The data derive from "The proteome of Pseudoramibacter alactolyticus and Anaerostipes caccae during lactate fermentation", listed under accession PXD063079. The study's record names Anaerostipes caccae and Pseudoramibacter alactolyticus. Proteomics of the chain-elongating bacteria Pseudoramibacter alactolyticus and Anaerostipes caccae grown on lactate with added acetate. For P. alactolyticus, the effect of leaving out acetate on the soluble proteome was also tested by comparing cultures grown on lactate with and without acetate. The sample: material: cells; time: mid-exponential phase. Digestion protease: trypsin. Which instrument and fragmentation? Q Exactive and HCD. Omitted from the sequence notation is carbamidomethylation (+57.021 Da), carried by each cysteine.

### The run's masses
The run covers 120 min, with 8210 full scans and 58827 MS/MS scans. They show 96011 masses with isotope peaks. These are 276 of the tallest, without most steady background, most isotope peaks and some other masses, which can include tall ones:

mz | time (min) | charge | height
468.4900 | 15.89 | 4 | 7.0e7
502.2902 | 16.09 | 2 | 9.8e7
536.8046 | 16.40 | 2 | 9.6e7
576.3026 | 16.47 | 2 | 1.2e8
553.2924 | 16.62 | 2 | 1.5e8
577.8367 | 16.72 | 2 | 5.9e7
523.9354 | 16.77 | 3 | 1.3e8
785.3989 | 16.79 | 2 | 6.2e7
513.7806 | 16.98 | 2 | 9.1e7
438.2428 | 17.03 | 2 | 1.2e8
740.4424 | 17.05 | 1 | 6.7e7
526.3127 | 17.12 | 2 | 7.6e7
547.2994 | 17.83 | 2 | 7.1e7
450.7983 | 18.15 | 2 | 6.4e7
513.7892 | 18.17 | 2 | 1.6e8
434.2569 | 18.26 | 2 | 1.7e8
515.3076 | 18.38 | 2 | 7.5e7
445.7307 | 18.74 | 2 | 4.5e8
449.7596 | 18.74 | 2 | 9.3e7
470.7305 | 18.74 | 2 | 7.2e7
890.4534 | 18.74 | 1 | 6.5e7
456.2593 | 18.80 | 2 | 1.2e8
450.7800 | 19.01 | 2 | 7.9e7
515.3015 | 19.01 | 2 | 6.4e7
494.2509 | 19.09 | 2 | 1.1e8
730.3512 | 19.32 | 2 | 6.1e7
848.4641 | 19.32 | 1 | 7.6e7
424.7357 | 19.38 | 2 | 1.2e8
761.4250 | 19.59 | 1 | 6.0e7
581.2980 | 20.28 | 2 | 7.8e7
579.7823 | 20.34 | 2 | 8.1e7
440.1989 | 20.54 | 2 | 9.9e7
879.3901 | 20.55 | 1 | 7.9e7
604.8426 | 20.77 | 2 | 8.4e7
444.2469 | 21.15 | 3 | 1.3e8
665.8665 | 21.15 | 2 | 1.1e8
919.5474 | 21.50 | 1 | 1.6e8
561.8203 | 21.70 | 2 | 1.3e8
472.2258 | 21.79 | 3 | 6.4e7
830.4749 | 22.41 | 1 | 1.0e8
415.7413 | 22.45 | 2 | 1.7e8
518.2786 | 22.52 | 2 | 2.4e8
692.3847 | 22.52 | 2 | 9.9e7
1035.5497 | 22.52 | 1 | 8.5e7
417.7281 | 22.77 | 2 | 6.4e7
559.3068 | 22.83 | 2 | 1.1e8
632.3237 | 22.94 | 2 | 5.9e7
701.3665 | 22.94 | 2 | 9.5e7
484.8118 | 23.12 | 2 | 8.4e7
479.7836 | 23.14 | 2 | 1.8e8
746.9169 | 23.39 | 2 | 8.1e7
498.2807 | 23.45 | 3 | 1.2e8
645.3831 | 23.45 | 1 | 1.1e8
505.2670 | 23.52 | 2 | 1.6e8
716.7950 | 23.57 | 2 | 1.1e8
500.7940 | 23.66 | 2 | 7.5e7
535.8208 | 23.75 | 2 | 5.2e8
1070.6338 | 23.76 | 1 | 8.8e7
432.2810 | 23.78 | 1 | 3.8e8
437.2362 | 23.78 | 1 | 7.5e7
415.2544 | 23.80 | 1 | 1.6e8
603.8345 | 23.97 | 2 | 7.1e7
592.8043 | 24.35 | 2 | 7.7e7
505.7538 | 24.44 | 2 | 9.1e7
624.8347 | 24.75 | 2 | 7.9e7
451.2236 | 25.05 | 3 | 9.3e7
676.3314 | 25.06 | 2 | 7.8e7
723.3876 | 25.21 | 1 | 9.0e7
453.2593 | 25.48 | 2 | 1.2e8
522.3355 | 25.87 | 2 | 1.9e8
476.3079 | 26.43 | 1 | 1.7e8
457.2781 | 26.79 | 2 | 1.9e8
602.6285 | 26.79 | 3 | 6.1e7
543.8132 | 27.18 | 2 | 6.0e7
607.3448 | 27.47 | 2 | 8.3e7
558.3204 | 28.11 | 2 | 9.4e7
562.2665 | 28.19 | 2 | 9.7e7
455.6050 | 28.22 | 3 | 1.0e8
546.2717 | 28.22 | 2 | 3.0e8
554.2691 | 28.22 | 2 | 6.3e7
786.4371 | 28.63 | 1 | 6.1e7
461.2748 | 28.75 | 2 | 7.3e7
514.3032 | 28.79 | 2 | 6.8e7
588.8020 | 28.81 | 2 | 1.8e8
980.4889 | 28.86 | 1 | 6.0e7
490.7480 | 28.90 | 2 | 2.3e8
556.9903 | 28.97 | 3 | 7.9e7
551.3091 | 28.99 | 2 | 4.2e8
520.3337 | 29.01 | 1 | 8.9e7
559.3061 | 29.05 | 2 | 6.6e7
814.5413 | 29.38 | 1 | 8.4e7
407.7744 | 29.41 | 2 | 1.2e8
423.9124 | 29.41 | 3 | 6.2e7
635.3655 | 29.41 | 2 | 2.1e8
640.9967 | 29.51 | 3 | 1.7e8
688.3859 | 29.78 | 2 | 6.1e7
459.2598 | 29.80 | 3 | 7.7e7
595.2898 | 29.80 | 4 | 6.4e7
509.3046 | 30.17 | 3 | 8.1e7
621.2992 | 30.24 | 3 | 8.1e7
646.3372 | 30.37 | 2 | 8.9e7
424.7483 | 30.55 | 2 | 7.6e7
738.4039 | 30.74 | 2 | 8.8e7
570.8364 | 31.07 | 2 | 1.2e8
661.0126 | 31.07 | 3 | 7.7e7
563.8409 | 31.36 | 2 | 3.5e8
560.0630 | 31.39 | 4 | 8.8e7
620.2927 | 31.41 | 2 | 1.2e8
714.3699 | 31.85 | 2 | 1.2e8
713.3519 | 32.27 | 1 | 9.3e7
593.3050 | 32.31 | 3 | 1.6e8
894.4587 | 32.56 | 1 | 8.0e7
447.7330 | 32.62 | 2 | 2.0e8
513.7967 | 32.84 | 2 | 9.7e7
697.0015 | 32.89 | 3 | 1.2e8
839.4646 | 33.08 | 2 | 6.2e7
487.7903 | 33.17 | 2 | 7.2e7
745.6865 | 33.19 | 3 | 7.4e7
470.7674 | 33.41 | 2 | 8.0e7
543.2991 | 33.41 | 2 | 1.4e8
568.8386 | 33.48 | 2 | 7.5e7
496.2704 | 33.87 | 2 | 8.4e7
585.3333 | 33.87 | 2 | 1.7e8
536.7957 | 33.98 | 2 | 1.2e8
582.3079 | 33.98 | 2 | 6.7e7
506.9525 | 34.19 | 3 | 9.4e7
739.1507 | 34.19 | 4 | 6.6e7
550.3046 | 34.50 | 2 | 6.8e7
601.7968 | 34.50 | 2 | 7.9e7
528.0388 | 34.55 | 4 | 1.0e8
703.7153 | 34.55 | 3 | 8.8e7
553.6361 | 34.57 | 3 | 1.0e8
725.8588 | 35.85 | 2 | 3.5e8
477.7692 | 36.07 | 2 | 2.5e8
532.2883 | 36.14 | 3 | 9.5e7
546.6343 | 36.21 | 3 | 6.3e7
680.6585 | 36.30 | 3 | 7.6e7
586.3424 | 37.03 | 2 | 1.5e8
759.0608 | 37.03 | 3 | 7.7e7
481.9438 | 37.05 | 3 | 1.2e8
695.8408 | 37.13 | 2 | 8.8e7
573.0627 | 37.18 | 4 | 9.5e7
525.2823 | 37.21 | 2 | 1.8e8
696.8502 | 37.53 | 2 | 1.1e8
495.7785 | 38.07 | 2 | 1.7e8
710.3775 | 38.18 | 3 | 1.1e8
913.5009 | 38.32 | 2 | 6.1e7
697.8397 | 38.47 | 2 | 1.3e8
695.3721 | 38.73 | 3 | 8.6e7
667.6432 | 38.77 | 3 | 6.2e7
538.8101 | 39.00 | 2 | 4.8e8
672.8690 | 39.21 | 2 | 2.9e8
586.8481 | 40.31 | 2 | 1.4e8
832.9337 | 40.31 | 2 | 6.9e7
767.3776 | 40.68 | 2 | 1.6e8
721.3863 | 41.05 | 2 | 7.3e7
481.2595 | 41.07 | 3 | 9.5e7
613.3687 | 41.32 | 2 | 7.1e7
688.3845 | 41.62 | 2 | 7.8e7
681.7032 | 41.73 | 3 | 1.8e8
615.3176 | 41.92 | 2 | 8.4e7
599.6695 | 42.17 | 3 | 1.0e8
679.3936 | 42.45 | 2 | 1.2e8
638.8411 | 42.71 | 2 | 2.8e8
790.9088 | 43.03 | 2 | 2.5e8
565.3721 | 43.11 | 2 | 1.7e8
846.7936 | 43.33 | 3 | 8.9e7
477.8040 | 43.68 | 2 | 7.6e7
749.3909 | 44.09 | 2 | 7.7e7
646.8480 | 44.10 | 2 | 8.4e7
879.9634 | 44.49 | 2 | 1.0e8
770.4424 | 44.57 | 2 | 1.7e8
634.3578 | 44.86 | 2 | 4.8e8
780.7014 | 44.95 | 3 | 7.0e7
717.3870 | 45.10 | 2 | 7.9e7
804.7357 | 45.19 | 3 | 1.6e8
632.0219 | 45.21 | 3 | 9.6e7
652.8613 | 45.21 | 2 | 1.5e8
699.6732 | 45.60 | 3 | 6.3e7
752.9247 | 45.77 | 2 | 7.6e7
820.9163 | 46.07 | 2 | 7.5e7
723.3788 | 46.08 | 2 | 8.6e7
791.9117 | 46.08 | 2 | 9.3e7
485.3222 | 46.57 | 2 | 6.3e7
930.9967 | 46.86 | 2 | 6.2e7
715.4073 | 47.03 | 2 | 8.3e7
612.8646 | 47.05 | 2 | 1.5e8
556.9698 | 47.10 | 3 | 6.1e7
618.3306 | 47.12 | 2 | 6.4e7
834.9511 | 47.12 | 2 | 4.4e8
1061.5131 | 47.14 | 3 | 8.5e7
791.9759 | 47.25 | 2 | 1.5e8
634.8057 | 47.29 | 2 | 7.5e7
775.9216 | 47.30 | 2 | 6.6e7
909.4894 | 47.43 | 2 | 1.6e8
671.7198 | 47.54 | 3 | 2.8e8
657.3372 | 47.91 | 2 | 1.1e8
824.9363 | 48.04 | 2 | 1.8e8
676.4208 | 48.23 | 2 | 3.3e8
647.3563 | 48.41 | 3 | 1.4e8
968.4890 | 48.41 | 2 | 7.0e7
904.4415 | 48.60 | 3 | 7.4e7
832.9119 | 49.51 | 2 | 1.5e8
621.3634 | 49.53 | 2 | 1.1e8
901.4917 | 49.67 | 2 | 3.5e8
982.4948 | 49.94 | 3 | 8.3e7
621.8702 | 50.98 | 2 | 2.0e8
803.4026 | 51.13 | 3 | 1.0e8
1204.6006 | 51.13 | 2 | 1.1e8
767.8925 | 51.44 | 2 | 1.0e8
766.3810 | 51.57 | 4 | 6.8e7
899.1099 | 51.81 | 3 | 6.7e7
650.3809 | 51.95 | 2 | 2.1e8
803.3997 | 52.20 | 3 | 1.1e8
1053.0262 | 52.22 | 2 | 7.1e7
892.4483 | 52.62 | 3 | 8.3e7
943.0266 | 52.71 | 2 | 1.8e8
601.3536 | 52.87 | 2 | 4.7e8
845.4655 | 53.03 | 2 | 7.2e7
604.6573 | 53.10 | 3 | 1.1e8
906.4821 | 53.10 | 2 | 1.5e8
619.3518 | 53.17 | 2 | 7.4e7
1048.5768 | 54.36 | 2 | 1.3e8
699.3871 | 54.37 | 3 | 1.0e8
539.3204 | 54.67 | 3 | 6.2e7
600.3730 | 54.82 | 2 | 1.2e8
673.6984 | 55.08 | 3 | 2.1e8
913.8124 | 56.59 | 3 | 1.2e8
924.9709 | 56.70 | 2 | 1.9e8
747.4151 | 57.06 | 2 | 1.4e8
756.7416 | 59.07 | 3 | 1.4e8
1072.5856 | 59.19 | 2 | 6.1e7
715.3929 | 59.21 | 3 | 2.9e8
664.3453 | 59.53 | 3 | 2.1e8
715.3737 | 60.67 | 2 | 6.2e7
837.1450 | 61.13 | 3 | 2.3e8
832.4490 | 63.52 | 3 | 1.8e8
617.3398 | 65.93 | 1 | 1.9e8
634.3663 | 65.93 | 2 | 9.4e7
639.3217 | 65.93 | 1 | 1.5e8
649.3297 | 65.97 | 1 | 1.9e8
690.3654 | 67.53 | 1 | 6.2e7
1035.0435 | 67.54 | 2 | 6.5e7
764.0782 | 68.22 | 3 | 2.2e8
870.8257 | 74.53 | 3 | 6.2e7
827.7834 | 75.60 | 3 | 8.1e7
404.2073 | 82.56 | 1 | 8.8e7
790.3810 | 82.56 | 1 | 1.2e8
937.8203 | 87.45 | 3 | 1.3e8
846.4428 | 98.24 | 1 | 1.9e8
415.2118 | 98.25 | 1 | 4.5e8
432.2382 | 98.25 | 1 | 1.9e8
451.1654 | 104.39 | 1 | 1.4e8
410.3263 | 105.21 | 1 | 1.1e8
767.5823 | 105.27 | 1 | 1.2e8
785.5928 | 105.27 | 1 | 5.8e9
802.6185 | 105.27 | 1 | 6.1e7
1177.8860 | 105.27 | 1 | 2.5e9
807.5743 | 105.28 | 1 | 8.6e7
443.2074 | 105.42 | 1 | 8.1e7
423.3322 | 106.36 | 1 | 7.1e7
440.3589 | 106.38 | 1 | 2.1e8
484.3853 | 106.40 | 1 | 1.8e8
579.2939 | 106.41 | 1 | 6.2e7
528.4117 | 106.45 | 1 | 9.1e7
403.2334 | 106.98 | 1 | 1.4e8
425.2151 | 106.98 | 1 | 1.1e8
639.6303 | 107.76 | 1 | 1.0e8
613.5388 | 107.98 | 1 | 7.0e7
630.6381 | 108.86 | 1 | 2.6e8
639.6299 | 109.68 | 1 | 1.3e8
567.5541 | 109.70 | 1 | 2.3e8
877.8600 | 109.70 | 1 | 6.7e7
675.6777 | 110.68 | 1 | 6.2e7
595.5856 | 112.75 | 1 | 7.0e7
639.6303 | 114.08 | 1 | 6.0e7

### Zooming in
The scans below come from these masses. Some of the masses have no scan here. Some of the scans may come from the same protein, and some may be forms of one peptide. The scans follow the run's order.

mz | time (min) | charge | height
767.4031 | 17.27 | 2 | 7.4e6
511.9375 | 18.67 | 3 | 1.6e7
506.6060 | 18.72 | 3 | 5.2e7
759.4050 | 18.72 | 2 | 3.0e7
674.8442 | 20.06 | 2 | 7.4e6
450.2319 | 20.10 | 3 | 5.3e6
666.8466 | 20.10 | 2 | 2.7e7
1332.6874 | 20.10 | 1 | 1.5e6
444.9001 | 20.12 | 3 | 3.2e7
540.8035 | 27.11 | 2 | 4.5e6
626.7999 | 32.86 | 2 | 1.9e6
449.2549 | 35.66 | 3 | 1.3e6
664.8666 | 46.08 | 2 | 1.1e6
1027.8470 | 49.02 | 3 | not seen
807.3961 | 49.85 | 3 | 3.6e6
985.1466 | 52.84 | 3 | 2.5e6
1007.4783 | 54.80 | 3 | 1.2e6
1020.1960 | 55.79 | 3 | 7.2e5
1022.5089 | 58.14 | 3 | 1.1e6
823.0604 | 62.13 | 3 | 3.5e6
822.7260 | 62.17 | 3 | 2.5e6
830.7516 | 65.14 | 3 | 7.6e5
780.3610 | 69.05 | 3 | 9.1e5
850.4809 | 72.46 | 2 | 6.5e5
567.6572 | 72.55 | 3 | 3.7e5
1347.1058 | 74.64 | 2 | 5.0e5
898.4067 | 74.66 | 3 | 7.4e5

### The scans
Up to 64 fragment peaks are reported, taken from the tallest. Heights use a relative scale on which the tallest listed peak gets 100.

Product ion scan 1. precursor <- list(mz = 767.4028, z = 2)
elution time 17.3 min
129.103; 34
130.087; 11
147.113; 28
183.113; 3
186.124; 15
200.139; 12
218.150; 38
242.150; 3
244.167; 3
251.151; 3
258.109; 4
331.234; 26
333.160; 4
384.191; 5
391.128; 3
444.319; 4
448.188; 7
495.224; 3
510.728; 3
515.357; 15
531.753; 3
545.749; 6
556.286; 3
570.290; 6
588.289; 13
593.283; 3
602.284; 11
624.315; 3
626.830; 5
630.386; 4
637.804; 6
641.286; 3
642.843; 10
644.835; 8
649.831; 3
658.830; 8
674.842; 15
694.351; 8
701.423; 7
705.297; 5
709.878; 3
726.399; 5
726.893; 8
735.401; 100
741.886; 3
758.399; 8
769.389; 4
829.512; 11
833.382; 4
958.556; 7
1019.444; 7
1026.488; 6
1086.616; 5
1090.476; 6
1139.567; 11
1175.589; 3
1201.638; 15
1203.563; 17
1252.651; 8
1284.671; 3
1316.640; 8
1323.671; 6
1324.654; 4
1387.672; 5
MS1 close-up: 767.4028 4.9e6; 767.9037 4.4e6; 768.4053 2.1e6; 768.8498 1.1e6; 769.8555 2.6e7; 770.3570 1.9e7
Candidate: GKM(ox)DQEKADAILAK (99%)
Protein: 3-hydroxybutyryl-CoA dehydrogenase (ANACAC_00254, B0M9N2, Anaerostipes caccae)
Peaks accounted for:
735.401,precursor-CH4SO 2+
218.150,y2
129.103,y1-H2O
147.113,y1
331.234,y3
1203.563,b11
515.357,y5
674.842,y12 2+
1201.638,y11
186.124,b2
200.139,y2-H2O
829.512,y8
1139.567,b11-CH4SO
602.284,b11 2+
130.087,y1-NH3
642.843,y12-CH4SO 2+
1316.640,b12
694.351,b13 2+
658.830,b12 2+
1252.651,b12-CH4SO
758.399,precursor-H2O 2+
1019.444,b9
448.188,b4
701.423,y7
958.556,y9
1090.476,b10
1026.488,b10-CH4SO
545.749,b10 2+
1086.616,y10
705.297,b6
1387.672,b13
384.191,b4-CH4SO
630.386,y6
833.382,b7
444.319,y4
333.160,b3
258.109,internal-QE
769.389,b7-CH4SO
391.128,internal-M(ox)DQ
649.831,b12-H2O 2+
641.286,b6-CH4SO
593.283,b11-H2O 2+

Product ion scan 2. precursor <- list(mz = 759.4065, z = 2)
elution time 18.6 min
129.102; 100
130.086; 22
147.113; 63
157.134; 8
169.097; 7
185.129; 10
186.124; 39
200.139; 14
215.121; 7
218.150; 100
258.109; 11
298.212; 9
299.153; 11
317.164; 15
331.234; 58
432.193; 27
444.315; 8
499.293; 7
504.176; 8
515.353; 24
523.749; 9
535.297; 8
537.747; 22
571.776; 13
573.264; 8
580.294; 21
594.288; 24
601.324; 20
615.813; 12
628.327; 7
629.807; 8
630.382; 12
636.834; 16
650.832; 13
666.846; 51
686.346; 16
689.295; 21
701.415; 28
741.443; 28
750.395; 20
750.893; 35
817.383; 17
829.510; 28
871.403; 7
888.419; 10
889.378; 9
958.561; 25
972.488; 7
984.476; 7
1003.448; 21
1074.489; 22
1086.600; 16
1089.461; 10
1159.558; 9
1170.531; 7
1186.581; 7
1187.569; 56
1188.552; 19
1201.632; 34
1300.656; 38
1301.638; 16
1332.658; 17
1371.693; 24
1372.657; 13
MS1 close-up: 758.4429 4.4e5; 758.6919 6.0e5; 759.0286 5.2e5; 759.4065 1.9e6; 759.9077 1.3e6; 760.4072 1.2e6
Compared with scan 1, this peptide measures about 15.99 Da lighter. The peaks in common include scan 1's y4, y5, y6, y7, y8, y9, y10 and y11. Moved by the same mass: scan 1's b3 to 317.164, b4 to 432.193, b6 to 689.295, b7 to 817.383, b9 to 1003.448.
Candidate: GKMDQEKADAILAK (99%)
Protein: 3-hydroxybutyryl-CoA dehydrogenase (ANACAC_00254, B0M9N2, Anaerostipes caccae)
Peaks accounted for:
129.102,y1-H2O
218.150,y2
147.113,y1
331.234,y3
1187.569,b11
666.846,y12 2+
186.124,b2
1300.656,b12
750.893,precursor-NH3 2+
1201.632,y11
829.510,y8
701.415,y7
432.193,b4
958.561,y9
594.288,b11 2+
515.353,y5
1371.693,b13
130.086,y1-NH3
1074.489,b10
537.747,b10 2+
689.295,b6
1003.448,b9
750.395,precursor-H2O 2+
601.324,y11 2+
817.383,b7
686.346,b13 2+
1086.600,y10
317.164,b3
200.139,y2-H2O
650.832,b12 2+
630.382,y6
258.109,internal-QE
299.153,b3-H2O
185.129,internal-AI
888.419,b8
298.212,internal-AIL
444.315,y4
157.134,internal-AI-CO
535.297,y10-NH3 2+
504.176,internal-MDQE
169.097,b2-NH3
871.403,b8-NH3
1170.531,b11-NH3

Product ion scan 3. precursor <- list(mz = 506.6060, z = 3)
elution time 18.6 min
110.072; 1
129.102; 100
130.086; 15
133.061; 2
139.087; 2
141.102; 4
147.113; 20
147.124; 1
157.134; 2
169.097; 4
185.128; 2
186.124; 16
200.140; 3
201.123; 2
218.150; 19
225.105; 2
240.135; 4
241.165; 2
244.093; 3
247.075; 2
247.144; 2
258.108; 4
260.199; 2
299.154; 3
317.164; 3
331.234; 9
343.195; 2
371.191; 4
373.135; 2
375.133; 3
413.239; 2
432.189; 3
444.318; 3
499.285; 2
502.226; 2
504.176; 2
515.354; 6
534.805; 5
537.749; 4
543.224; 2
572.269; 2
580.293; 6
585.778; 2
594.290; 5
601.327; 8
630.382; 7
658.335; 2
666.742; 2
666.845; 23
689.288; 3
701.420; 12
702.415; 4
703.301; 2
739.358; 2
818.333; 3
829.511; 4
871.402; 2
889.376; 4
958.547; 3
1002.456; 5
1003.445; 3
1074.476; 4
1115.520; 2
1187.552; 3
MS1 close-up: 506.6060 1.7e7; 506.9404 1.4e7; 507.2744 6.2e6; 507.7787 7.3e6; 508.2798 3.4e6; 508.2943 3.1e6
The same neutral mass as scan 2, at another charge and at about the same time. The peaks in common include scan 2's y4, y5, y6, y7, y8, y9, y11 2+ and y12 2+.
Candidate: GKMDQEKADAILAK (99%)
Protein: 3-hydroxybutyryl-CoA dehydrogenase (ANACAC_00254, B0M9N2, Anaerostipes caccae)
Peaks accounted for:
129.102,y1-H2O
666.845,y12 2+
147.113,y1
218.150,y2
186.124,b2
130.086,y1-NH3
701.420,y7
331.234,y3
601.327,y11 2+
630.382,y6
515.354,y5
534.805,y10-H2O 2+
594.290,b11 2+
258.108,internal-QE
537.749,b10 2+
169.097,b2-NH3
829.511,y8
371.191,internal-ADAI
1074.476,b10
244.093,internal-DQ
1003.445,b9
200.140,y2-H2O
317.164,b3
375.133,internal-MDQ
444.318,y4
299.154,b3-H2O
958.547,y9
432.189,b4
689.288,b6
185.128,internal-AI
247.075,internal-MD
504.176,internal-MDQE
201.123,y2-NH3
502.226,b9 2+
373.135,internal-DQE
543.224,b5-NH3
157.134,internal-AI-CO
658.335,y12-NH3 2+
871.402,b8-NH3
585.778,b11-NH3 2+
413.239,internal-DAIL

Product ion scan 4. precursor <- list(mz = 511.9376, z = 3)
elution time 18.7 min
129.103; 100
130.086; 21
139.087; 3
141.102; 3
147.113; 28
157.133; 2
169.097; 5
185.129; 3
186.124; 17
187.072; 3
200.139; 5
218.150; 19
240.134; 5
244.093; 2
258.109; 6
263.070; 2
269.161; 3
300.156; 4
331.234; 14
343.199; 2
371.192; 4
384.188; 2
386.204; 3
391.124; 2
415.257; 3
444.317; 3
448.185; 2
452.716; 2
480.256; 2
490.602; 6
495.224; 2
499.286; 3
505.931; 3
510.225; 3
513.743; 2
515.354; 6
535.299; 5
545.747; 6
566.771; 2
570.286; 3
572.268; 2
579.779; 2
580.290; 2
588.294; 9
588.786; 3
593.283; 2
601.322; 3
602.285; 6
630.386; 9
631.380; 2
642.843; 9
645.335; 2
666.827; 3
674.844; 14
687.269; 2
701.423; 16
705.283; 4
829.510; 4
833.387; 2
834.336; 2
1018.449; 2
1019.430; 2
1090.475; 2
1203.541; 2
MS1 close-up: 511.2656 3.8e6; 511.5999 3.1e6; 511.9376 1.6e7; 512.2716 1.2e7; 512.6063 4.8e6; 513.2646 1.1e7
Same neutral mass as scan 1, at another charge. The peaks in common include scan 1's y2, y3, y4, y5, y6, y7, y8 and y12 2+.
Candidate: GKM(ox)DQEKADAILAK (99%)
Protein: 3-hydroxybutyryl-CoA dehydrogenase (ANACAC_00254, B0M9N2, Anaerostipes caccae)
Peaks accounted for:
129.103,y1-H2O
147.113,y1
130.086,y1-NH3
218.150,y2
186.124,b2
701.423,y7
331.234,y3
674.844,y12 2+
642.843,y12-CH4SO 2+
630.386,y6
602.285,b11 2+
545.747,b10 2+
490.602,precursor-CH4SO 3+
515.354,y5
258.109,internal-QE
200.139,y2-H2O
169.097,b2-NH3
535.299,y10-NH3 2+
300.156,internal-DAI
705.283,b6
829.510,y8
371.192,internal-ADAI
601.322,y11 2+
185.129,internal-AI
187.072,internal-AD
444.317,y4
510.225,b9 2+
269.161,b3-CH4SO
505.931,precursor-H2O 3+
386.204,internal-QEK
415.257,y8 2+
263.070,internal-M(ox)D
1090.475,b10
593.283,b11-H2O 2+
244.093,internal-DQ
833.387,b7
448.185,b4
157.133,internal-AI-CO
1019.430,b9
384.188,b4-CH4SO
452.716,b8 2+
687.269,b6-H2O

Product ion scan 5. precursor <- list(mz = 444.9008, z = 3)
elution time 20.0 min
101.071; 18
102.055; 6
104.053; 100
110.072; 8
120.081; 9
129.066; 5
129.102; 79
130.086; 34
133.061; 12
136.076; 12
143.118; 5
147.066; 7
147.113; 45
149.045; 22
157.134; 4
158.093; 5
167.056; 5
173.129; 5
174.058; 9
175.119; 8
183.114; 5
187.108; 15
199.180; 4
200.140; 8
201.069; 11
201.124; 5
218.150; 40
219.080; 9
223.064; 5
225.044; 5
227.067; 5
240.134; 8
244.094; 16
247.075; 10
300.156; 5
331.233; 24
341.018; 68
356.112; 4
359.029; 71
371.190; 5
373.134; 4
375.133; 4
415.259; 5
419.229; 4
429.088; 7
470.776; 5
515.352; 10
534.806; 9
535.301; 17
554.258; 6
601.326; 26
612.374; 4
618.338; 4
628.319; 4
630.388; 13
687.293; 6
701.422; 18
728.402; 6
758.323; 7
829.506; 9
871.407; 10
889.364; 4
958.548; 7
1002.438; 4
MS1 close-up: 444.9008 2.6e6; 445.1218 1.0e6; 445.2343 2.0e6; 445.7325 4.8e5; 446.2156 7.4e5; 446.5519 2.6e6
Against scan 3, this peptide measures about 185.12 Da lighter. Recurring here: scan 3's y2, y3, y5, y6, y7, y8, y9 and y11 2+. Moved by the same mass: scan 3's b4 to 247.075 (b2 here), b10 to 889.364 (b8 here).
Candidate: MDQEKADAILAK (99%)
Protein: 3-hydroxybutyryl-CoA dehydrogenase (ANACAC_00254, B0M9N2, Anaerostipes caccae)
Peaks accounted for:
104.053,imm M
129.102,y1-H2O
147.113,y1
218.150,y2
130.086,y1-NH3
601.326,y11 2+
331.233,y3
101.071,imm Q
701.422,y7
535.301,y10-NH3 2+
244.094,internal-DQ
630.388,y6
247.075,b2
515.352,y5
534.806,y10-H2O 2+
829.506,y8
219.080,a2
200.140,y2-H2O
958.548,y9
102.055,imm E
300.156,internal-DAI
371.190,internal-ADAI
415.259,y8 2+
201.124,y2-NH3
470.776,y9-H2O 2+
612.374,y6-H2O
373.134,internal-DQE
375.133,b3
889.364,b8
1002.438,b9

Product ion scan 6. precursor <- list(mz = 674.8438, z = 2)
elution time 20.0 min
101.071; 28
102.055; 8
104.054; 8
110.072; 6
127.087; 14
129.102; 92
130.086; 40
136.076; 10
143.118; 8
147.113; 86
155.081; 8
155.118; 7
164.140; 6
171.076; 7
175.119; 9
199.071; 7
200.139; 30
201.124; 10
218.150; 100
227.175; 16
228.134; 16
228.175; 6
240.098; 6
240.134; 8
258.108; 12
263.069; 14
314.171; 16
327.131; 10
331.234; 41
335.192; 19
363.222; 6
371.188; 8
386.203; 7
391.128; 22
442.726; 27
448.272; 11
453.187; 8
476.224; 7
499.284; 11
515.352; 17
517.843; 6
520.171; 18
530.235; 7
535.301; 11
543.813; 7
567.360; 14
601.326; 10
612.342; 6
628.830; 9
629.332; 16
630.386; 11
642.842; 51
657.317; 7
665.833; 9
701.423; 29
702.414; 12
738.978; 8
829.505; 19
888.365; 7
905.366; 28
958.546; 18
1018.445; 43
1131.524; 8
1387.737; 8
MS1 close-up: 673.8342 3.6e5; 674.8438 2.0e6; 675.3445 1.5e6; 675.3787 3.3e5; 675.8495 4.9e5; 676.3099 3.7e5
Relative to scan 5, the neutral mass is about 15.99 Da heavier. Recurring here: scan 5's y2, y3, y5, y6, y7, y8, y9 and y11 2+. Shifted by that mass: that scan's b2 to 263.069, b3 to 391.128, b8 to 905.366, b9 to 1018.445.
Candidate: M(ox)DQEKADAILAK (99%)
Protein: 3-hydroxybutyryl-CoA dehydrogenase (ANACAC_00254, B0M9N2, Anaerostipes caccae)
Peaks accounted for:
218.150,y2
129.102,y1-H2O
147.113,y1
642.842,precursor-CH4SO 2+
1018.445,b9
331.234,y3
130.086,y1-NH3
200.139,y2-H2O
701.423,y7
101.071,imm Q
905.366,b8
391.128,b3
829.505,y8
958.546,y9
520.171,b4
515.352,y5
227.175,internal-IL
263.069,b2
258.108,internal-QE
630.386,y6
535.301,y10-NH3 2+
327.131,b3-CH4SO
601.326,y11 2+
201.124,y2-NH3
665.833,precursor-H2O 2+
104.054,imm M
1131.524,b10
102.055,imm E
453.187,b8 2+
386.203,internal-QEK
543.813,y10 2+
199.071,b2-CH4SO
240.098,internal-QE-H2O

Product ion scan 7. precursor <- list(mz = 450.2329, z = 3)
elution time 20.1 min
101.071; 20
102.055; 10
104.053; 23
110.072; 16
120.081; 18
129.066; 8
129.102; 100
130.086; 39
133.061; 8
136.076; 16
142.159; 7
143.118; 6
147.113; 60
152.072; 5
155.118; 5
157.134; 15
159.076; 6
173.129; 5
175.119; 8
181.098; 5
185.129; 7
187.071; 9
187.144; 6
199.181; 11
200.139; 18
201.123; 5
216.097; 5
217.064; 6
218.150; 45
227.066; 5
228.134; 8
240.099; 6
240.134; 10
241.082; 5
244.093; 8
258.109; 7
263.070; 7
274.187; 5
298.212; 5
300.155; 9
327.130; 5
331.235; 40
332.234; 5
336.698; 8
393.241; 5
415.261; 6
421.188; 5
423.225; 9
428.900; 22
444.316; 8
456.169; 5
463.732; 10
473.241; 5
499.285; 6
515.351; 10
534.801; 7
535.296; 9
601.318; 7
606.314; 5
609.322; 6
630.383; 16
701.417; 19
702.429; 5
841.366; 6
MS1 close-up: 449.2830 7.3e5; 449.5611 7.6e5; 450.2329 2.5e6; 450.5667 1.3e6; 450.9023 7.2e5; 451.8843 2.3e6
The same neutral mass as scan 6, at another charge and at about the same time. Shared peaks include that scan's b2, y1, y2, y3, y5, y6, y7 and y11 2+.
Candidate: M(ox)DQEKADAILAK (99%)
Protein: 3-hydroxybutyryl-CoA dehydrogenase (ANACAC_00254, B0M9N2, Anaerostipes caccae)
Peaks accounted for:
129.102,y1-H2O
147.113,y1
218.150,y2
331.235,y3
130.086,y1-NH3
104.053,imm M
428.900,precursor-CH4SO 3+
101.071,imm Q
701.417,y7
200.139,y2-H2O
630.383,y6
102.055,imm E
515.351,y5
535.296,y10-NH3 2+
300.155,internal-DAI
444.316,y4
534.801,y10-H2O 2+
601.318,y11 2+
258.109,internal-ADA
263.070,b2
841.366,b8-CH4SO
415.261,y8 2+
201.123,y2-NH3
327.130,b3-CH4SO
456.169,b4-CH4SO
298.212,internal-AIL

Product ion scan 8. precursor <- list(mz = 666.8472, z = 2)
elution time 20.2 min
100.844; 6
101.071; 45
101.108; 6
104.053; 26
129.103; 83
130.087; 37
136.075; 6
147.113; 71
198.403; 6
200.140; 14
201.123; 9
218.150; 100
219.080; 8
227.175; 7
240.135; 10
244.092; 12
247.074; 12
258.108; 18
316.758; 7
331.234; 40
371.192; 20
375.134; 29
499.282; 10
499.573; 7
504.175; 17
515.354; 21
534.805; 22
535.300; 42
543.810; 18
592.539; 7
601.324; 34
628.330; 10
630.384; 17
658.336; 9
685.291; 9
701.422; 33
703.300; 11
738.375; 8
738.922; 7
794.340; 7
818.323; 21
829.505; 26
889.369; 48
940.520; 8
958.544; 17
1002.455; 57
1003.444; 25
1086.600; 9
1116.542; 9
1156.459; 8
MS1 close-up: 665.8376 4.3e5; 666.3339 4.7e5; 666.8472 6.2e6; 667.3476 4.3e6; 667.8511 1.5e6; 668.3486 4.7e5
The same neutral mass as scan 5, in a different charge state and at about the same time. Recurring here: that scan's y2, y3, y5, y6, y7, y8, y9 and y11 2+.
Candidate: MDQEKADAILAK (99%)
Protein: 3-hydroxybutyryl-CoA dehydrogenase (ANACAC_00254, B0M9N2, Anaerostipes caccae)
Peaks accounted for:
218.150,y2
129.103,y1-H2O
147.113,y1
1002.455,b9
889.369,b8
101.071,imm Q
535.300,y10-NH3 2+
331.234,y3
130.087,y1-NH3
601.324,y11 2+
701.422,y7
375.134,b3
829.505,y8
104.053,imm M
534.805,y10-H2O 2+
818.323,b7
515.354,y5
371.192,internal-ADAI
543.810,y10 2+
258.108,internal-QE
958.544,y9
504.175,b4
630.384,y6
200.140,y2-H2O
247.074,b2
244.092,internal-DQ
703.300,b6
658.336,precursor-NH3 2+
1086.600,y10
685.291,b6-H2O
201.123,y2-NH3
219.080,a2
227.175,internal-IL
101.108,imm K

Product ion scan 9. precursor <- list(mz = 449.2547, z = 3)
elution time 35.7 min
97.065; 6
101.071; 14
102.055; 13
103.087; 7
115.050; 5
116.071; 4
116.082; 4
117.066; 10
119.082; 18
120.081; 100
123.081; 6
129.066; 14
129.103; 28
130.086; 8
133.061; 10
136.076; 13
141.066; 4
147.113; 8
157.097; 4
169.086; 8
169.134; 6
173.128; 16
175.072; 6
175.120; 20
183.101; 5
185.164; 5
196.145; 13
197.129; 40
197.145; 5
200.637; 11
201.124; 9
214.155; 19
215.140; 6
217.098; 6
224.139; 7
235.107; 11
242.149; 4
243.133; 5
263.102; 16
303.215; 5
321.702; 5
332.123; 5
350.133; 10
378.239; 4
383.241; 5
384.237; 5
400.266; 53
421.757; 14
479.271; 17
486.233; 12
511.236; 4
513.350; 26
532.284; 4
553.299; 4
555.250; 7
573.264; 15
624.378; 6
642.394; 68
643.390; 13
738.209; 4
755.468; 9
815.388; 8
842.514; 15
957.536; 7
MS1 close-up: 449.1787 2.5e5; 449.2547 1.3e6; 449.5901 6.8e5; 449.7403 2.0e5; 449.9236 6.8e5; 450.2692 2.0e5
Candidate: QIFDSIELPKR (99%)
Protein: dUTP diphosphatase (dut, B0MH86, Anaerostipes caccae)
Peaks accounted for:
120.081,imm F
642.394,y5
400.266,y3
513.350,y4
175.120,y1
214.155,a2
479.271,y8 2+
173.128,internal-SI-CO
263.102,internal-FD
842.514,y7
573.264,b5-H2O
421.757,y7 2+
101.071,a1
102.055,imm E
486.233,b4-H2O
200.637,y3 2+
235.107,internal-FD-CO
350.133,internal-FDS
755.468,y6
201.124,internal-SI
815.388,b7-H2O
224.139,b2-H2O
957.536,y8
624.378,y5-H2O
215.140,internal-IE-CO
303.215,y2
383.241,y3-NH3
243.133,internal-IE
321.702,y5 2+
332.123,internal-FDS-H2O
378.239,y6 2+
242.149,b2

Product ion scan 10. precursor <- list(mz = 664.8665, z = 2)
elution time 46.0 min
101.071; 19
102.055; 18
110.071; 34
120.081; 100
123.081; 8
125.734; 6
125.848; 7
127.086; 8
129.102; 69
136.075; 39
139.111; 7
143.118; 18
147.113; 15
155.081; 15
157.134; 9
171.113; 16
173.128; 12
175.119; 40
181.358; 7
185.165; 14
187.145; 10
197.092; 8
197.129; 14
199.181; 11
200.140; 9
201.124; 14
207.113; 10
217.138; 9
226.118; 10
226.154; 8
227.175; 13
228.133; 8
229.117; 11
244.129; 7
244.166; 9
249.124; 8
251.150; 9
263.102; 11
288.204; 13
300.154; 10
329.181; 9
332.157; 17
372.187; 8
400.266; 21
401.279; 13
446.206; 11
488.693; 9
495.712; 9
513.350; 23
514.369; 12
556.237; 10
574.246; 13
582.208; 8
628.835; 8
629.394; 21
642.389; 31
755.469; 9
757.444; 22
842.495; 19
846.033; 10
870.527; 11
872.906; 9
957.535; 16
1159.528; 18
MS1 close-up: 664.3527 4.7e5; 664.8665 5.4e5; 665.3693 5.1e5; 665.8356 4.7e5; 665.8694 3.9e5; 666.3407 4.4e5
Relative to scan 9, this peptide measures about 17.02 Da lighter. The peaks in common include that scan's y1, y3, y4, y5, y6, y7 and y8.
Candidate: (pyro)-QIFDSIELPKR (99%)
Protein: dUTP diphosphatase (dut, B0MH86, Anaerostipes caccae)
Peaks accounted for:
120.081,imm F
175.119,y1
642.389,y5
513.350,y4
400.266,y3
101.071,imm Q
842.495,y7
102.055,imm E
957.535,y8
197.129,a2
574.246,b5
556.237,b5-H2O
207.113,b2-H2O
755.469,y6
372.187,b3

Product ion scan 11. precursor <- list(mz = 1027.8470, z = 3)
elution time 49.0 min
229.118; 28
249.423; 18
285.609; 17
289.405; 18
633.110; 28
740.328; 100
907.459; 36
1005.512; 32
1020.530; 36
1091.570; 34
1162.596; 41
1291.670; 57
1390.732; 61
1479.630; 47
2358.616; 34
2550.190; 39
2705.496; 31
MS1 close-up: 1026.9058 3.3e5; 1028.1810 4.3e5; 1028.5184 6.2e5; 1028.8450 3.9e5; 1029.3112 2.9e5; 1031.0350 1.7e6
Candidate: ITTGVKDICTDCDLVVEAAIENM(ox)EIKK (90%)
Protein: 3-hydroxybutyryl-CoA dehydrogenase (ANACAC_00254, B0M9N2, Anaerostipes caccae)
Peaks accounted for:
740.328,b13 2+
1390.732,y12
1291.670,y11
1479.630,b13
1162.596,y10
907.459,y7
1020.530,y8
1091.570,y9
229.118,internal-DI

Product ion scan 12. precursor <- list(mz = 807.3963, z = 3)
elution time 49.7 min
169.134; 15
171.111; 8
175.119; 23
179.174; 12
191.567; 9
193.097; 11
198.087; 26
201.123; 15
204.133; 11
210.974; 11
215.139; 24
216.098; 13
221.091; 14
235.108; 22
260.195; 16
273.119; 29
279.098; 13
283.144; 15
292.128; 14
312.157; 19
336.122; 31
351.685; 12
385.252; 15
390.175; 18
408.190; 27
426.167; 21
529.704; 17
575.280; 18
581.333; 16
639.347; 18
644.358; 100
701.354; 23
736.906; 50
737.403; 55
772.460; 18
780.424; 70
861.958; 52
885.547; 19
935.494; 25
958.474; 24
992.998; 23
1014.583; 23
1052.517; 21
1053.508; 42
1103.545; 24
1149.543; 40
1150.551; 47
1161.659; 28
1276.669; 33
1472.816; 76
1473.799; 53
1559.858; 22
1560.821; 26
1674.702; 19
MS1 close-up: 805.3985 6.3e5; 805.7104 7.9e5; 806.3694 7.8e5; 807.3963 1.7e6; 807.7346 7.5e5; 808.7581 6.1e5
Candidate: GSAGYDFYSPVDFELKPGETIK (99%)
Protein: dUTP diphosphatase (dut, B0MH86, Anaerostipes caccae)
Peaks accounted for:
644.358,y6
1472.816,y13
780.424,y14 2+
737.403,y13 2+ iso1
861.958,y15 2+
736.906,y13 2+
1276.669,y11
336.122,internal-GYD
273.119,b4
1161.659,y10
198.087,b3-H2O
935.494,y16 2+
215.139,internal-TI
992.998,y17 2+
701.354,internal-PVDFEL
1014.583,y9
1559.858,y14
426.167,internal-YDF
885.547,y8
312.157,internal-PVD
772.460,y7
260.195,y2
581.333,y10 2+
221.091,internal-GY
292.128,internal-AGY
216.098,b3
279.098,internal-YD
193.097,internal-GY-CO

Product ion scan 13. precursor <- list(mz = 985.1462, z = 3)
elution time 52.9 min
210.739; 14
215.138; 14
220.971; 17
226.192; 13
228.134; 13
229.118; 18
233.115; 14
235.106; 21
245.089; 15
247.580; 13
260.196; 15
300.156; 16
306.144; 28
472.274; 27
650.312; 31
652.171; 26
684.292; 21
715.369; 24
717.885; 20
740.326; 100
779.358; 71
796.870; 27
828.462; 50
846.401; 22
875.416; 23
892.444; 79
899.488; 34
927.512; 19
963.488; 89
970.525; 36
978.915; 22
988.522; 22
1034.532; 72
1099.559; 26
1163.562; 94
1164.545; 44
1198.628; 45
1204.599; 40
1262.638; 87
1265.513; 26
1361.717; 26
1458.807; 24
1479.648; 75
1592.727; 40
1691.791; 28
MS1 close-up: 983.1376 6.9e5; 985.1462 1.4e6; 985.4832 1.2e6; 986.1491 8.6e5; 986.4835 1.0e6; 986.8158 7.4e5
Compared with scan 11, this peptide measures about 128.10 Da lighter. The peaks in common include that scan's b13 and b13 2+. Moved by the same mass: that scan's y7 to 779.358 (y6 here), y8 to 892.444 (y7 here), y9 to 963.488 (y8 here), y11 to 1163.562 (y10 here), y12 to 1262.638 (y11 here).
Candidate: ITTGVKDICTDCDLVVEAAIENM(ox)EIK (99%)
Protein: 3-hydroxybutyryl-CoA dehydrogenase (ANACAC_00254, B0M9N2, Anaerostipes caccae)
Peaks accounted for:
740.326,b13 2+
1163.562,y10
963.488,y8
1262.638,y11
892.444,y7
1479.648,b13
1034.532,y9
779.358,y6
1198.628,y11-CH4SO
1204.599,b11
1592.727,b14
970.525,y9-CH4SO
899.488,y8-CH4SO
650.312,y5
1691.791,b15
472.274,b5
796.870,b14 2+
1361.717,y12
1099.559,y10-CH4SO
875.416,y15 2+
846.401,b15 2+
988.522,b9
229.118,internal-DI
300.156,internal-VEA
260.196,y2
215.138,b2

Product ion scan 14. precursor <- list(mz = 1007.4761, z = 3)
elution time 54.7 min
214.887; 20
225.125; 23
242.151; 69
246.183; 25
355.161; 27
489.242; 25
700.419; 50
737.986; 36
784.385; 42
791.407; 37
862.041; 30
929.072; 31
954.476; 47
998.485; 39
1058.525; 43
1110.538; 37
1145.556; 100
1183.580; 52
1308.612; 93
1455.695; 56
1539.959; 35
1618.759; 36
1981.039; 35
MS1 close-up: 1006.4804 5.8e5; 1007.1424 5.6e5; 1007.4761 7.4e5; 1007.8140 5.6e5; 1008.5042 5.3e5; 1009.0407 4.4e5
Candidate: LQMNNTVGIIDSDYFYSDNEGHIFVK via the M+1 peak (40%) / LQMNN(deam)TVGIIDSDYFYSDNEGHIFVK (25%) / LQMN(deam)NTVGIIDSDYFYSDNEGHIFVK (20%)
Deamidation and a 13C precursor both add about 1 Da.
Protein: dUTP diphosphatase (dut, B0MH86, Anaerostipes caccae)
Fragments explained for the leading candidate:
1145.556,y10
1308.612,y11
242.151,b2
1455.695,y12
700.419,y6
954.476,b9-NH3
1058.525,y9
1618.759,y13
246.183,y2
225.125,b2-NH3

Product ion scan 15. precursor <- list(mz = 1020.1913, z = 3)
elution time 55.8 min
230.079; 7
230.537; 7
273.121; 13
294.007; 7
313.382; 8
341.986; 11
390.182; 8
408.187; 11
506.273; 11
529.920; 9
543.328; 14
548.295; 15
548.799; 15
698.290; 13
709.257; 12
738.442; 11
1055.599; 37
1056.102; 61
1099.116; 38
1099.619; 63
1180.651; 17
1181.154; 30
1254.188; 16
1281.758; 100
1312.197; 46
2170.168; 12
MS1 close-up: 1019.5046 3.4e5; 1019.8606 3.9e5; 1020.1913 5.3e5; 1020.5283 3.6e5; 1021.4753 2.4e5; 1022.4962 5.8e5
Candidate: GSAGYDFYSPVDFELKPGETIKIPTGIR via the M+1 peak (90%)
Protein: dUTP diphosphatase (dut, B0MH86, Anaerostipes caccae)
Peaks accounted for:
1281.758,y12
1099.619,y20 2+ iso1
1056.102,y19 2+ iso1
1099.116,y20 2+
1055.599,y19 2+
1181.154,y21 2+ iso1
1180.651,y21 2+
1254.188,y22 2+
543.328,y5
273.121,b4

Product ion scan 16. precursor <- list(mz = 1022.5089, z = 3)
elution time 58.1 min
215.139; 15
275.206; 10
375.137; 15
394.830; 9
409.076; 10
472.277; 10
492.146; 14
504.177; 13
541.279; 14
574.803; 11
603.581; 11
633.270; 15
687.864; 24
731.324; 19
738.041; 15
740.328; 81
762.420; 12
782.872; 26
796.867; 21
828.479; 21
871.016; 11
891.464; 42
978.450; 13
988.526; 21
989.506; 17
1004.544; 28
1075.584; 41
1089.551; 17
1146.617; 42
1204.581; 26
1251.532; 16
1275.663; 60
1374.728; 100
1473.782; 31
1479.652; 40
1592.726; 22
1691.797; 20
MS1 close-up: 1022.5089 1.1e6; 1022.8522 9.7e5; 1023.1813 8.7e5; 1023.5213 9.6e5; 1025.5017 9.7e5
Against scan 11, the neutral mass is about 16.01 Da lighter. The peaks in common include scan 11's b13 and b13 2+. Moved by the same mass: scan 11's y7 to 891.464, y11 to 1275.663, y12 to 1374.728.
Candidate: ITTGVKDICTDCDLVVEAAIENMEIKK (90%)
Protein: 3-hydroxybutyryl-CoA dehydrogenase (ANACAC_00254, B0M9N2, Anaerostipes caccae)
Peaks accounted for:
1374.728,y12
740.328,b13 2+
1275.663,y11
1146.617,y10
891.464,y7
1075.584,y9
1479.652,b13
1473.782,y13
1004.544,y8
1204.581,b11
687.864,y12 2+
1592.726,b14
988.526,b9
796.867,b14 2+
828.479,b8
1691.797,b15
731.324,b13-H2O 2+
1089.551,b10
215.139,b2
504.177,internal-DCDL
762.420,y6
275.206,y2
472.277,b5

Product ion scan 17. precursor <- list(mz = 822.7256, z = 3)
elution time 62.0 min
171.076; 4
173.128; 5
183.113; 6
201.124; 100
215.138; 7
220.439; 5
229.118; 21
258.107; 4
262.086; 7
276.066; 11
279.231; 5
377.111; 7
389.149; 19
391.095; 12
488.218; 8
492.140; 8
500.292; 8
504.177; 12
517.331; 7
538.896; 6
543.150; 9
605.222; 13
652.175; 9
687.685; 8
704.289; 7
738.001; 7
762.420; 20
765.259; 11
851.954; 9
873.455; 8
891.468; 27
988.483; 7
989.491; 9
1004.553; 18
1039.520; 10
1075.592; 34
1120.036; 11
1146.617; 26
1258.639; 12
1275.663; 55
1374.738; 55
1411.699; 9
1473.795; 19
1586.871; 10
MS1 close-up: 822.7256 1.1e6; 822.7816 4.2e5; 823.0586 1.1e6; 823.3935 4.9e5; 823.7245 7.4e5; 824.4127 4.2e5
Compared with scan 16, this peptide measures about 599.35 Da lighter. Shared peaks include scan 16's y6, y7, y8, y9, y10, y11, y12 and y13. Shifted by that mass: scan 16's b11 to 605.222 (b5 here).
Candidate: DICTDCDLVVEAAIENMEIKK (99%)
Protein: 3-hydroxybutyryl-CoA dehydrogenase (ANACAC_00254, B0M9N2, Anaerostipes caccae)
Peaks accounted for:
201.124,a2
1374.738,y12
1275.663,y11
1075.592,y9
891.468,y7
1146.617,y10
229.118,b2
762.420,y6
1473.795,y13
389.149,b3
1004.553,y8
605.222,b5
504.177,internal-DCDL
391.095,internal-DCD
1258.639,y11-NH3
276.066,internal-DC
765.259,b6
1039.520,y18 2+
1586.871,y14
488.218,internal-CDLV
492.140,internal-TDCD
873.455,y7-H2O
517.331,y4
377.111,internal-CTD
262.086,internal-CT

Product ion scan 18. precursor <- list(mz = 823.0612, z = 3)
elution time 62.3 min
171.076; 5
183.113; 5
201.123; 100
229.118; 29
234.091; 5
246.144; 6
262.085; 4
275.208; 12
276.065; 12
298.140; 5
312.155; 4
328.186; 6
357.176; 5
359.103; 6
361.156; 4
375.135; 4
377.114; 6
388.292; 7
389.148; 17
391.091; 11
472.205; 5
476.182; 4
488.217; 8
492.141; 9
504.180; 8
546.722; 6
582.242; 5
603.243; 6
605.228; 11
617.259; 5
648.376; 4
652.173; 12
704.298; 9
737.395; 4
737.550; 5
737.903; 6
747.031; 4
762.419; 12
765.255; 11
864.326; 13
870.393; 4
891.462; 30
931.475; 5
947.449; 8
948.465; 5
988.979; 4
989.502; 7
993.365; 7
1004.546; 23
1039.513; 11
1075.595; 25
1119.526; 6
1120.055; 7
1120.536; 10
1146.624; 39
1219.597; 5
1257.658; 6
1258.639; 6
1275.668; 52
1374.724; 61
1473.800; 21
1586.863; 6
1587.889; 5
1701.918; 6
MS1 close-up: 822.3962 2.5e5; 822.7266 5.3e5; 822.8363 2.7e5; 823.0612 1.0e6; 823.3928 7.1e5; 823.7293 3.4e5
Candidate: DICTDCDLVVEAAIENMEIKK via the M+1 peak (99%)
Protein: 3-hydroxybutyryl-CoA dehydrogenase (ANACAC_00254, B0M9N2, Anaerostipes caccae)
Peaks accounted for:
201.123,a2
1374.724,y12
1275.668,y11
1146.624,y10
891.462,y7
229.118,b2
1075.595,y9
1004.546,y8
1473.800,y13
389.148,b3
762.419,y6
275.208,y2
276.065,internal-DC
765.255,b6
391.091,internal-DCD
605.228,b5
1039.513,y18 2+
492.141,internal-TDCD
488.217,internal-CDLV
504.180,internal-DCDL
388.292,y3
993.365,b8
328.186,internal-DLV
377.114,internal-CTD
737.903,y13 2+ iso1
1119.526,y19 2+
359.103,internal-CTD-H2O
1701.918,y15
1258.639,y11-NH3
1257.658,y11-H2O
234.091,internal-CT-CO
357.176,internal-IEN
931.475,y16 2+
988.979,y17 2+
375.135,internal-ENM
648.376,y5
737.395,y13 2+
262.085,internal-CT
361.156,a3

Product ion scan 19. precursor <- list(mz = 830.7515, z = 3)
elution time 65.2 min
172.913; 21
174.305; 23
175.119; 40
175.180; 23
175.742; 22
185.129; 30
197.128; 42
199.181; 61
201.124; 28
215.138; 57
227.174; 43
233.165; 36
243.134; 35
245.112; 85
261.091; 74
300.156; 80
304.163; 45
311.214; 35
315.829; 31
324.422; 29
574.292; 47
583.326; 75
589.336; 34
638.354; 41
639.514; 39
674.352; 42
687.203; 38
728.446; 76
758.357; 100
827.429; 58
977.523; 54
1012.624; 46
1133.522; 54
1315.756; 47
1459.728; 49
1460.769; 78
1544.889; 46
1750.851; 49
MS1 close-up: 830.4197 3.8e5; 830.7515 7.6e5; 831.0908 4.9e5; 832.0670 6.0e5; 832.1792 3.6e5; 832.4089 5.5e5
Candidate: IEGLDIVSFGPDIFDIHTTDER via the M+1 peak (90%)
Protein: Cytosol non-specific dipeptidase (pepD, B0ME18, Anaerostipes caccae)
Peaks accounted for:
300.156,b3
215.138,a2
1133.522,y9
304.163,y2
175.119,y1
243.134,b2

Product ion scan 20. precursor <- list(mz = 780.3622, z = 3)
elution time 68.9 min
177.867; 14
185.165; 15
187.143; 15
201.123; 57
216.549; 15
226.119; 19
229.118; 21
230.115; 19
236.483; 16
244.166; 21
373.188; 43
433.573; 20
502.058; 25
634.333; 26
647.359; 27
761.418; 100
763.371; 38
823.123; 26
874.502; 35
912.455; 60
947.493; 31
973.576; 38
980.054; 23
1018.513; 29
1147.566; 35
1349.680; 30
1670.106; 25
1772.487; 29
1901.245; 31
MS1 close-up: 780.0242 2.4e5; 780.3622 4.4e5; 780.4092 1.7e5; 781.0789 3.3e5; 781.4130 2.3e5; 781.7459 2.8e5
Candidate: DICTDCDLVVEAAIENMEIK via the M+1 peak (90%)
Protein: 3-hydroxybutyryl-CoA dehydrogenase (ANACAC_00254, B0M9N2, Anaerostipes caccae)
Peaks accounted for:
201.123,a2
373.188,y6-H2O 2+
763.371,y6
1147.566,y10
947.493,y8
1018.513,y9
634.333,y5
229.118,b2

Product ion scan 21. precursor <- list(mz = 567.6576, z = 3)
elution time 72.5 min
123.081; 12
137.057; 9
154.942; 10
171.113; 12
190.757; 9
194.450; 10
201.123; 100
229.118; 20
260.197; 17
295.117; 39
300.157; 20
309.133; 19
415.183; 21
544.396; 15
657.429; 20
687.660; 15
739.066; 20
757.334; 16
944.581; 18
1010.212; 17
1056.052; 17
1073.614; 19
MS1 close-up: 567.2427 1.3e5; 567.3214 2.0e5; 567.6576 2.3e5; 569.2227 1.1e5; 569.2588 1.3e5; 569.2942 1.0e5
Candidate: DIEGLVESSLNLGILK via the M+1 peak (90%)
Protein: Cytosol non-specific dipeptidase (pepD, B0ME18, Anaerostipes caccae)
Peaks accounted for:
201.123,a2
415.183,b4
229.118,b2
657.429,y6
300.157,internal-IEG
1073.614,y10
944.581,y9
260.197,y2
171.113,internal-GL

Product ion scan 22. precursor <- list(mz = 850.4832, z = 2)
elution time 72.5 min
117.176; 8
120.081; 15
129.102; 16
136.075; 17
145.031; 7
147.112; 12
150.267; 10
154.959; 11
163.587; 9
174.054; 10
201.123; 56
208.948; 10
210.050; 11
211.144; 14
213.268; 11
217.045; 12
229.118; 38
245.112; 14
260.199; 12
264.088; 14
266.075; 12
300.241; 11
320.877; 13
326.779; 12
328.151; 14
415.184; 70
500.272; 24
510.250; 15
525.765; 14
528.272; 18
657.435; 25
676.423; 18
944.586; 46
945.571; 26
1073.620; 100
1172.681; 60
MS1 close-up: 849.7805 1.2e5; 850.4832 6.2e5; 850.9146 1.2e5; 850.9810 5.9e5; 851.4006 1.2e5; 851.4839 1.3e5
Candidate: DIEGLVESSLNLGILK (99%)
Protein: Cytosol non-specific dipeptidase (pepD, B0ME18, Anaerostipes caccae)
Peaks accounted for:
1073.620,y10
415.184,b4
1172.681,y11
201.123,a2
944.586,y9
229.118,b2
657.435,y6
500.272,a5
528.272,b5
129.102,y1-H2O
510.250,b5-H2O
147.112,y1
260.199,y2

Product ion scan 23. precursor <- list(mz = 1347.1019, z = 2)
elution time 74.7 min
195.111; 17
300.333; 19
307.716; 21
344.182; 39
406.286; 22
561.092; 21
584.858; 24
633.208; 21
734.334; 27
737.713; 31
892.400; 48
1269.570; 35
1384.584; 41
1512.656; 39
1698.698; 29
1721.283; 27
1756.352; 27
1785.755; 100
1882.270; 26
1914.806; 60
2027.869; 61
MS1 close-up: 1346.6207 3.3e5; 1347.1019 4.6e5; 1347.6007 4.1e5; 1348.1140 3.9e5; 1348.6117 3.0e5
Candidate: VSFGQFLESWQDTFEGTSEDEVR (90%)
Protein: dUTP diphosphatase (dut, B0MH86, Anaerostipes caccae)
Peaks accounted for:
1785.755,y15
2027.869,y17
1914.806,y16
892.400,y8
1384.584,y12
1512.656,y13
1269.570,y11
1698.698,y14
734.334,y6

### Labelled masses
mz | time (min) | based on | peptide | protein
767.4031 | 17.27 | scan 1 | GKM(ox)DQEKADAILAK | 3-hydroxybutyryl-CoA dehydrogenase (B0M9N2)
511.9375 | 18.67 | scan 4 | GKM(ox)DQEKADAILAK | 3-hydroxybutyryl-CoA dehydrogenase (B0M9N2)
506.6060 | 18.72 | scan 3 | GKMDQEKADAILAK | 3-hydroxybutyryl-CoA dehydrogenase (B0M9N2)
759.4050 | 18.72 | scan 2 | GKMDQEKADAILAK | 3-hydroxybutyryl-CoA dehydrogenase (B0M9N2)
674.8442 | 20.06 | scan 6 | M(ox)DQEKADAILAK | 3-hydroxybutyryl-CoA dehydrogenase (B0M9N2)
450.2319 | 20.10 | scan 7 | M(ox)DQEKADAILAK | 3-hydroxybutyryl-CoA dehydrogenase (B0M9N2)
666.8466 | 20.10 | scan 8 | MDQEKADAILAK | 3-hydroxybutyryl-CoA dehydrogenase (B0M9N2)
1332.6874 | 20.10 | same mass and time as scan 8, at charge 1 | MDQEKADAILAK | 3-hydroxybutyryl-CoA dehydrogenase (B0M9N2)
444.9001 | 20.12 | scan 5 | MDQEKADAILAK | 3-hydroxybutyryl-CoA dehydrogenase (B0M9N2)
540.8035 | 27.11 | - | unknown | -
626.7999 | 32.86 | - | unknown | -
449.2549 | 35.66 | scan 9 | QIFDSIELPKR | dut
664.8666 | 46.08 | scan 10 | (pyro)-QIFDSIELPKR | dut
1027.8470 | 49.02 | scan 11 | ITTGVKDICTDCDLVVEAAIENM(ox)EIKK | 3-hydroxybutyryl-CoA dehydrogenase (B0M9N2)
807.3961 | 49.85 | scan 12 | GSAGYDFYSPVDFELKPGETIK | dut
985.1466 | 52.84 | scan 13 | ITTGVKDICTDCDLVVEAAIENM(ox)EIK | 3-hydroxybutyryl-CoA dehydrogenase (B0M9N2)
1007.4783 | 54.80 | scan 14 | LQMNNTVGIIDSDYFYSDNEGHIFVK via the M+1 peak (uncertain) | dut
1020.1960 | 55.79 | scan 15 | GSAGYDFYSPVDFELKPGETIKIPTGIR via the M+1 peak | dut
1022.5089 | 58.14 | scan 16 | ITTGVKDICTDCDLVVEAAIENMEIKK | 3-hydroxybutyryl-CoA dehydrogenase (B0M9N2)
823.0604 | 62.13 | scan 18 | DICTDCDLVVEAAIENMEIKK via the M+1 peak | 3-hydroxybutyryl-CoA dehydrogenase (B0M9N2)
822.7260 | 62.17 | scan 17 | DICTDCDLVVEAAIENMEIKK | 3-hydroxybutyryl-CoA dehydrogenase (B0M9N2)
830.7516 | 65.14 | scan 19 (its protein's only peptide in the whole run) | IEGLDIVSFGPDIFDIHTTDER via the M+1 peak | pepD (rests on one peptide)
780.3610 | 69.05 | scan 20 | DICTDCDLVVEAAIENMEIK via the M+1 peak | 3-hydroxybutyryl-CoA dehydrogenase (B0M9N2)
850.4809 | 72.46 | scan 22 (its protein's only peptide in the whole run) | DIEGLVESSLNLGILK | pepD (rests on one peptide)
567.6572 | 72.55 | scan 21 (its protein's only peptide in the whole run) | DIEGLVESSLNLGILK via the M+1 peak | pepD (rests on one peptide)
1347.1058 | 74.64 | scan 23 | VSFGQFLESWQDTFEGTSEDEVR | dut
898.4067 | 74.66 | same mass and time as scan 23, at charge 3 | VSFGQFLESWQDTFEGTSEDEVR | dut

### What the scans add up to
- Scans 1, 2, 3, 4, 5, 6, 7, 8, 11, 13, 16, 17, 18 and 20: 6 peptides of 3-hydroxybutyryl-CoA dehydrogenase (ANACAC_00254, B0M9N2, Anaerostipes caccae). These scans cover residues 55-95 of its 279 residues.
- Scans 9, 10, 12, 14, 15 and 23: 5 peptides of dUTP diphosphatase (dut, B0MH86, Anaerostipes caccae). These scans cover residues 10-43, 47-74 and 97-122 of its 170 residues.
- Scans 19, 21 and 22: 2 peptides of Cytosol non-specific dipeptidase (pepD, B0ME18, Anaerostipes caccae). These scans cover residues 356-371 and 460-481 of its 502 residues.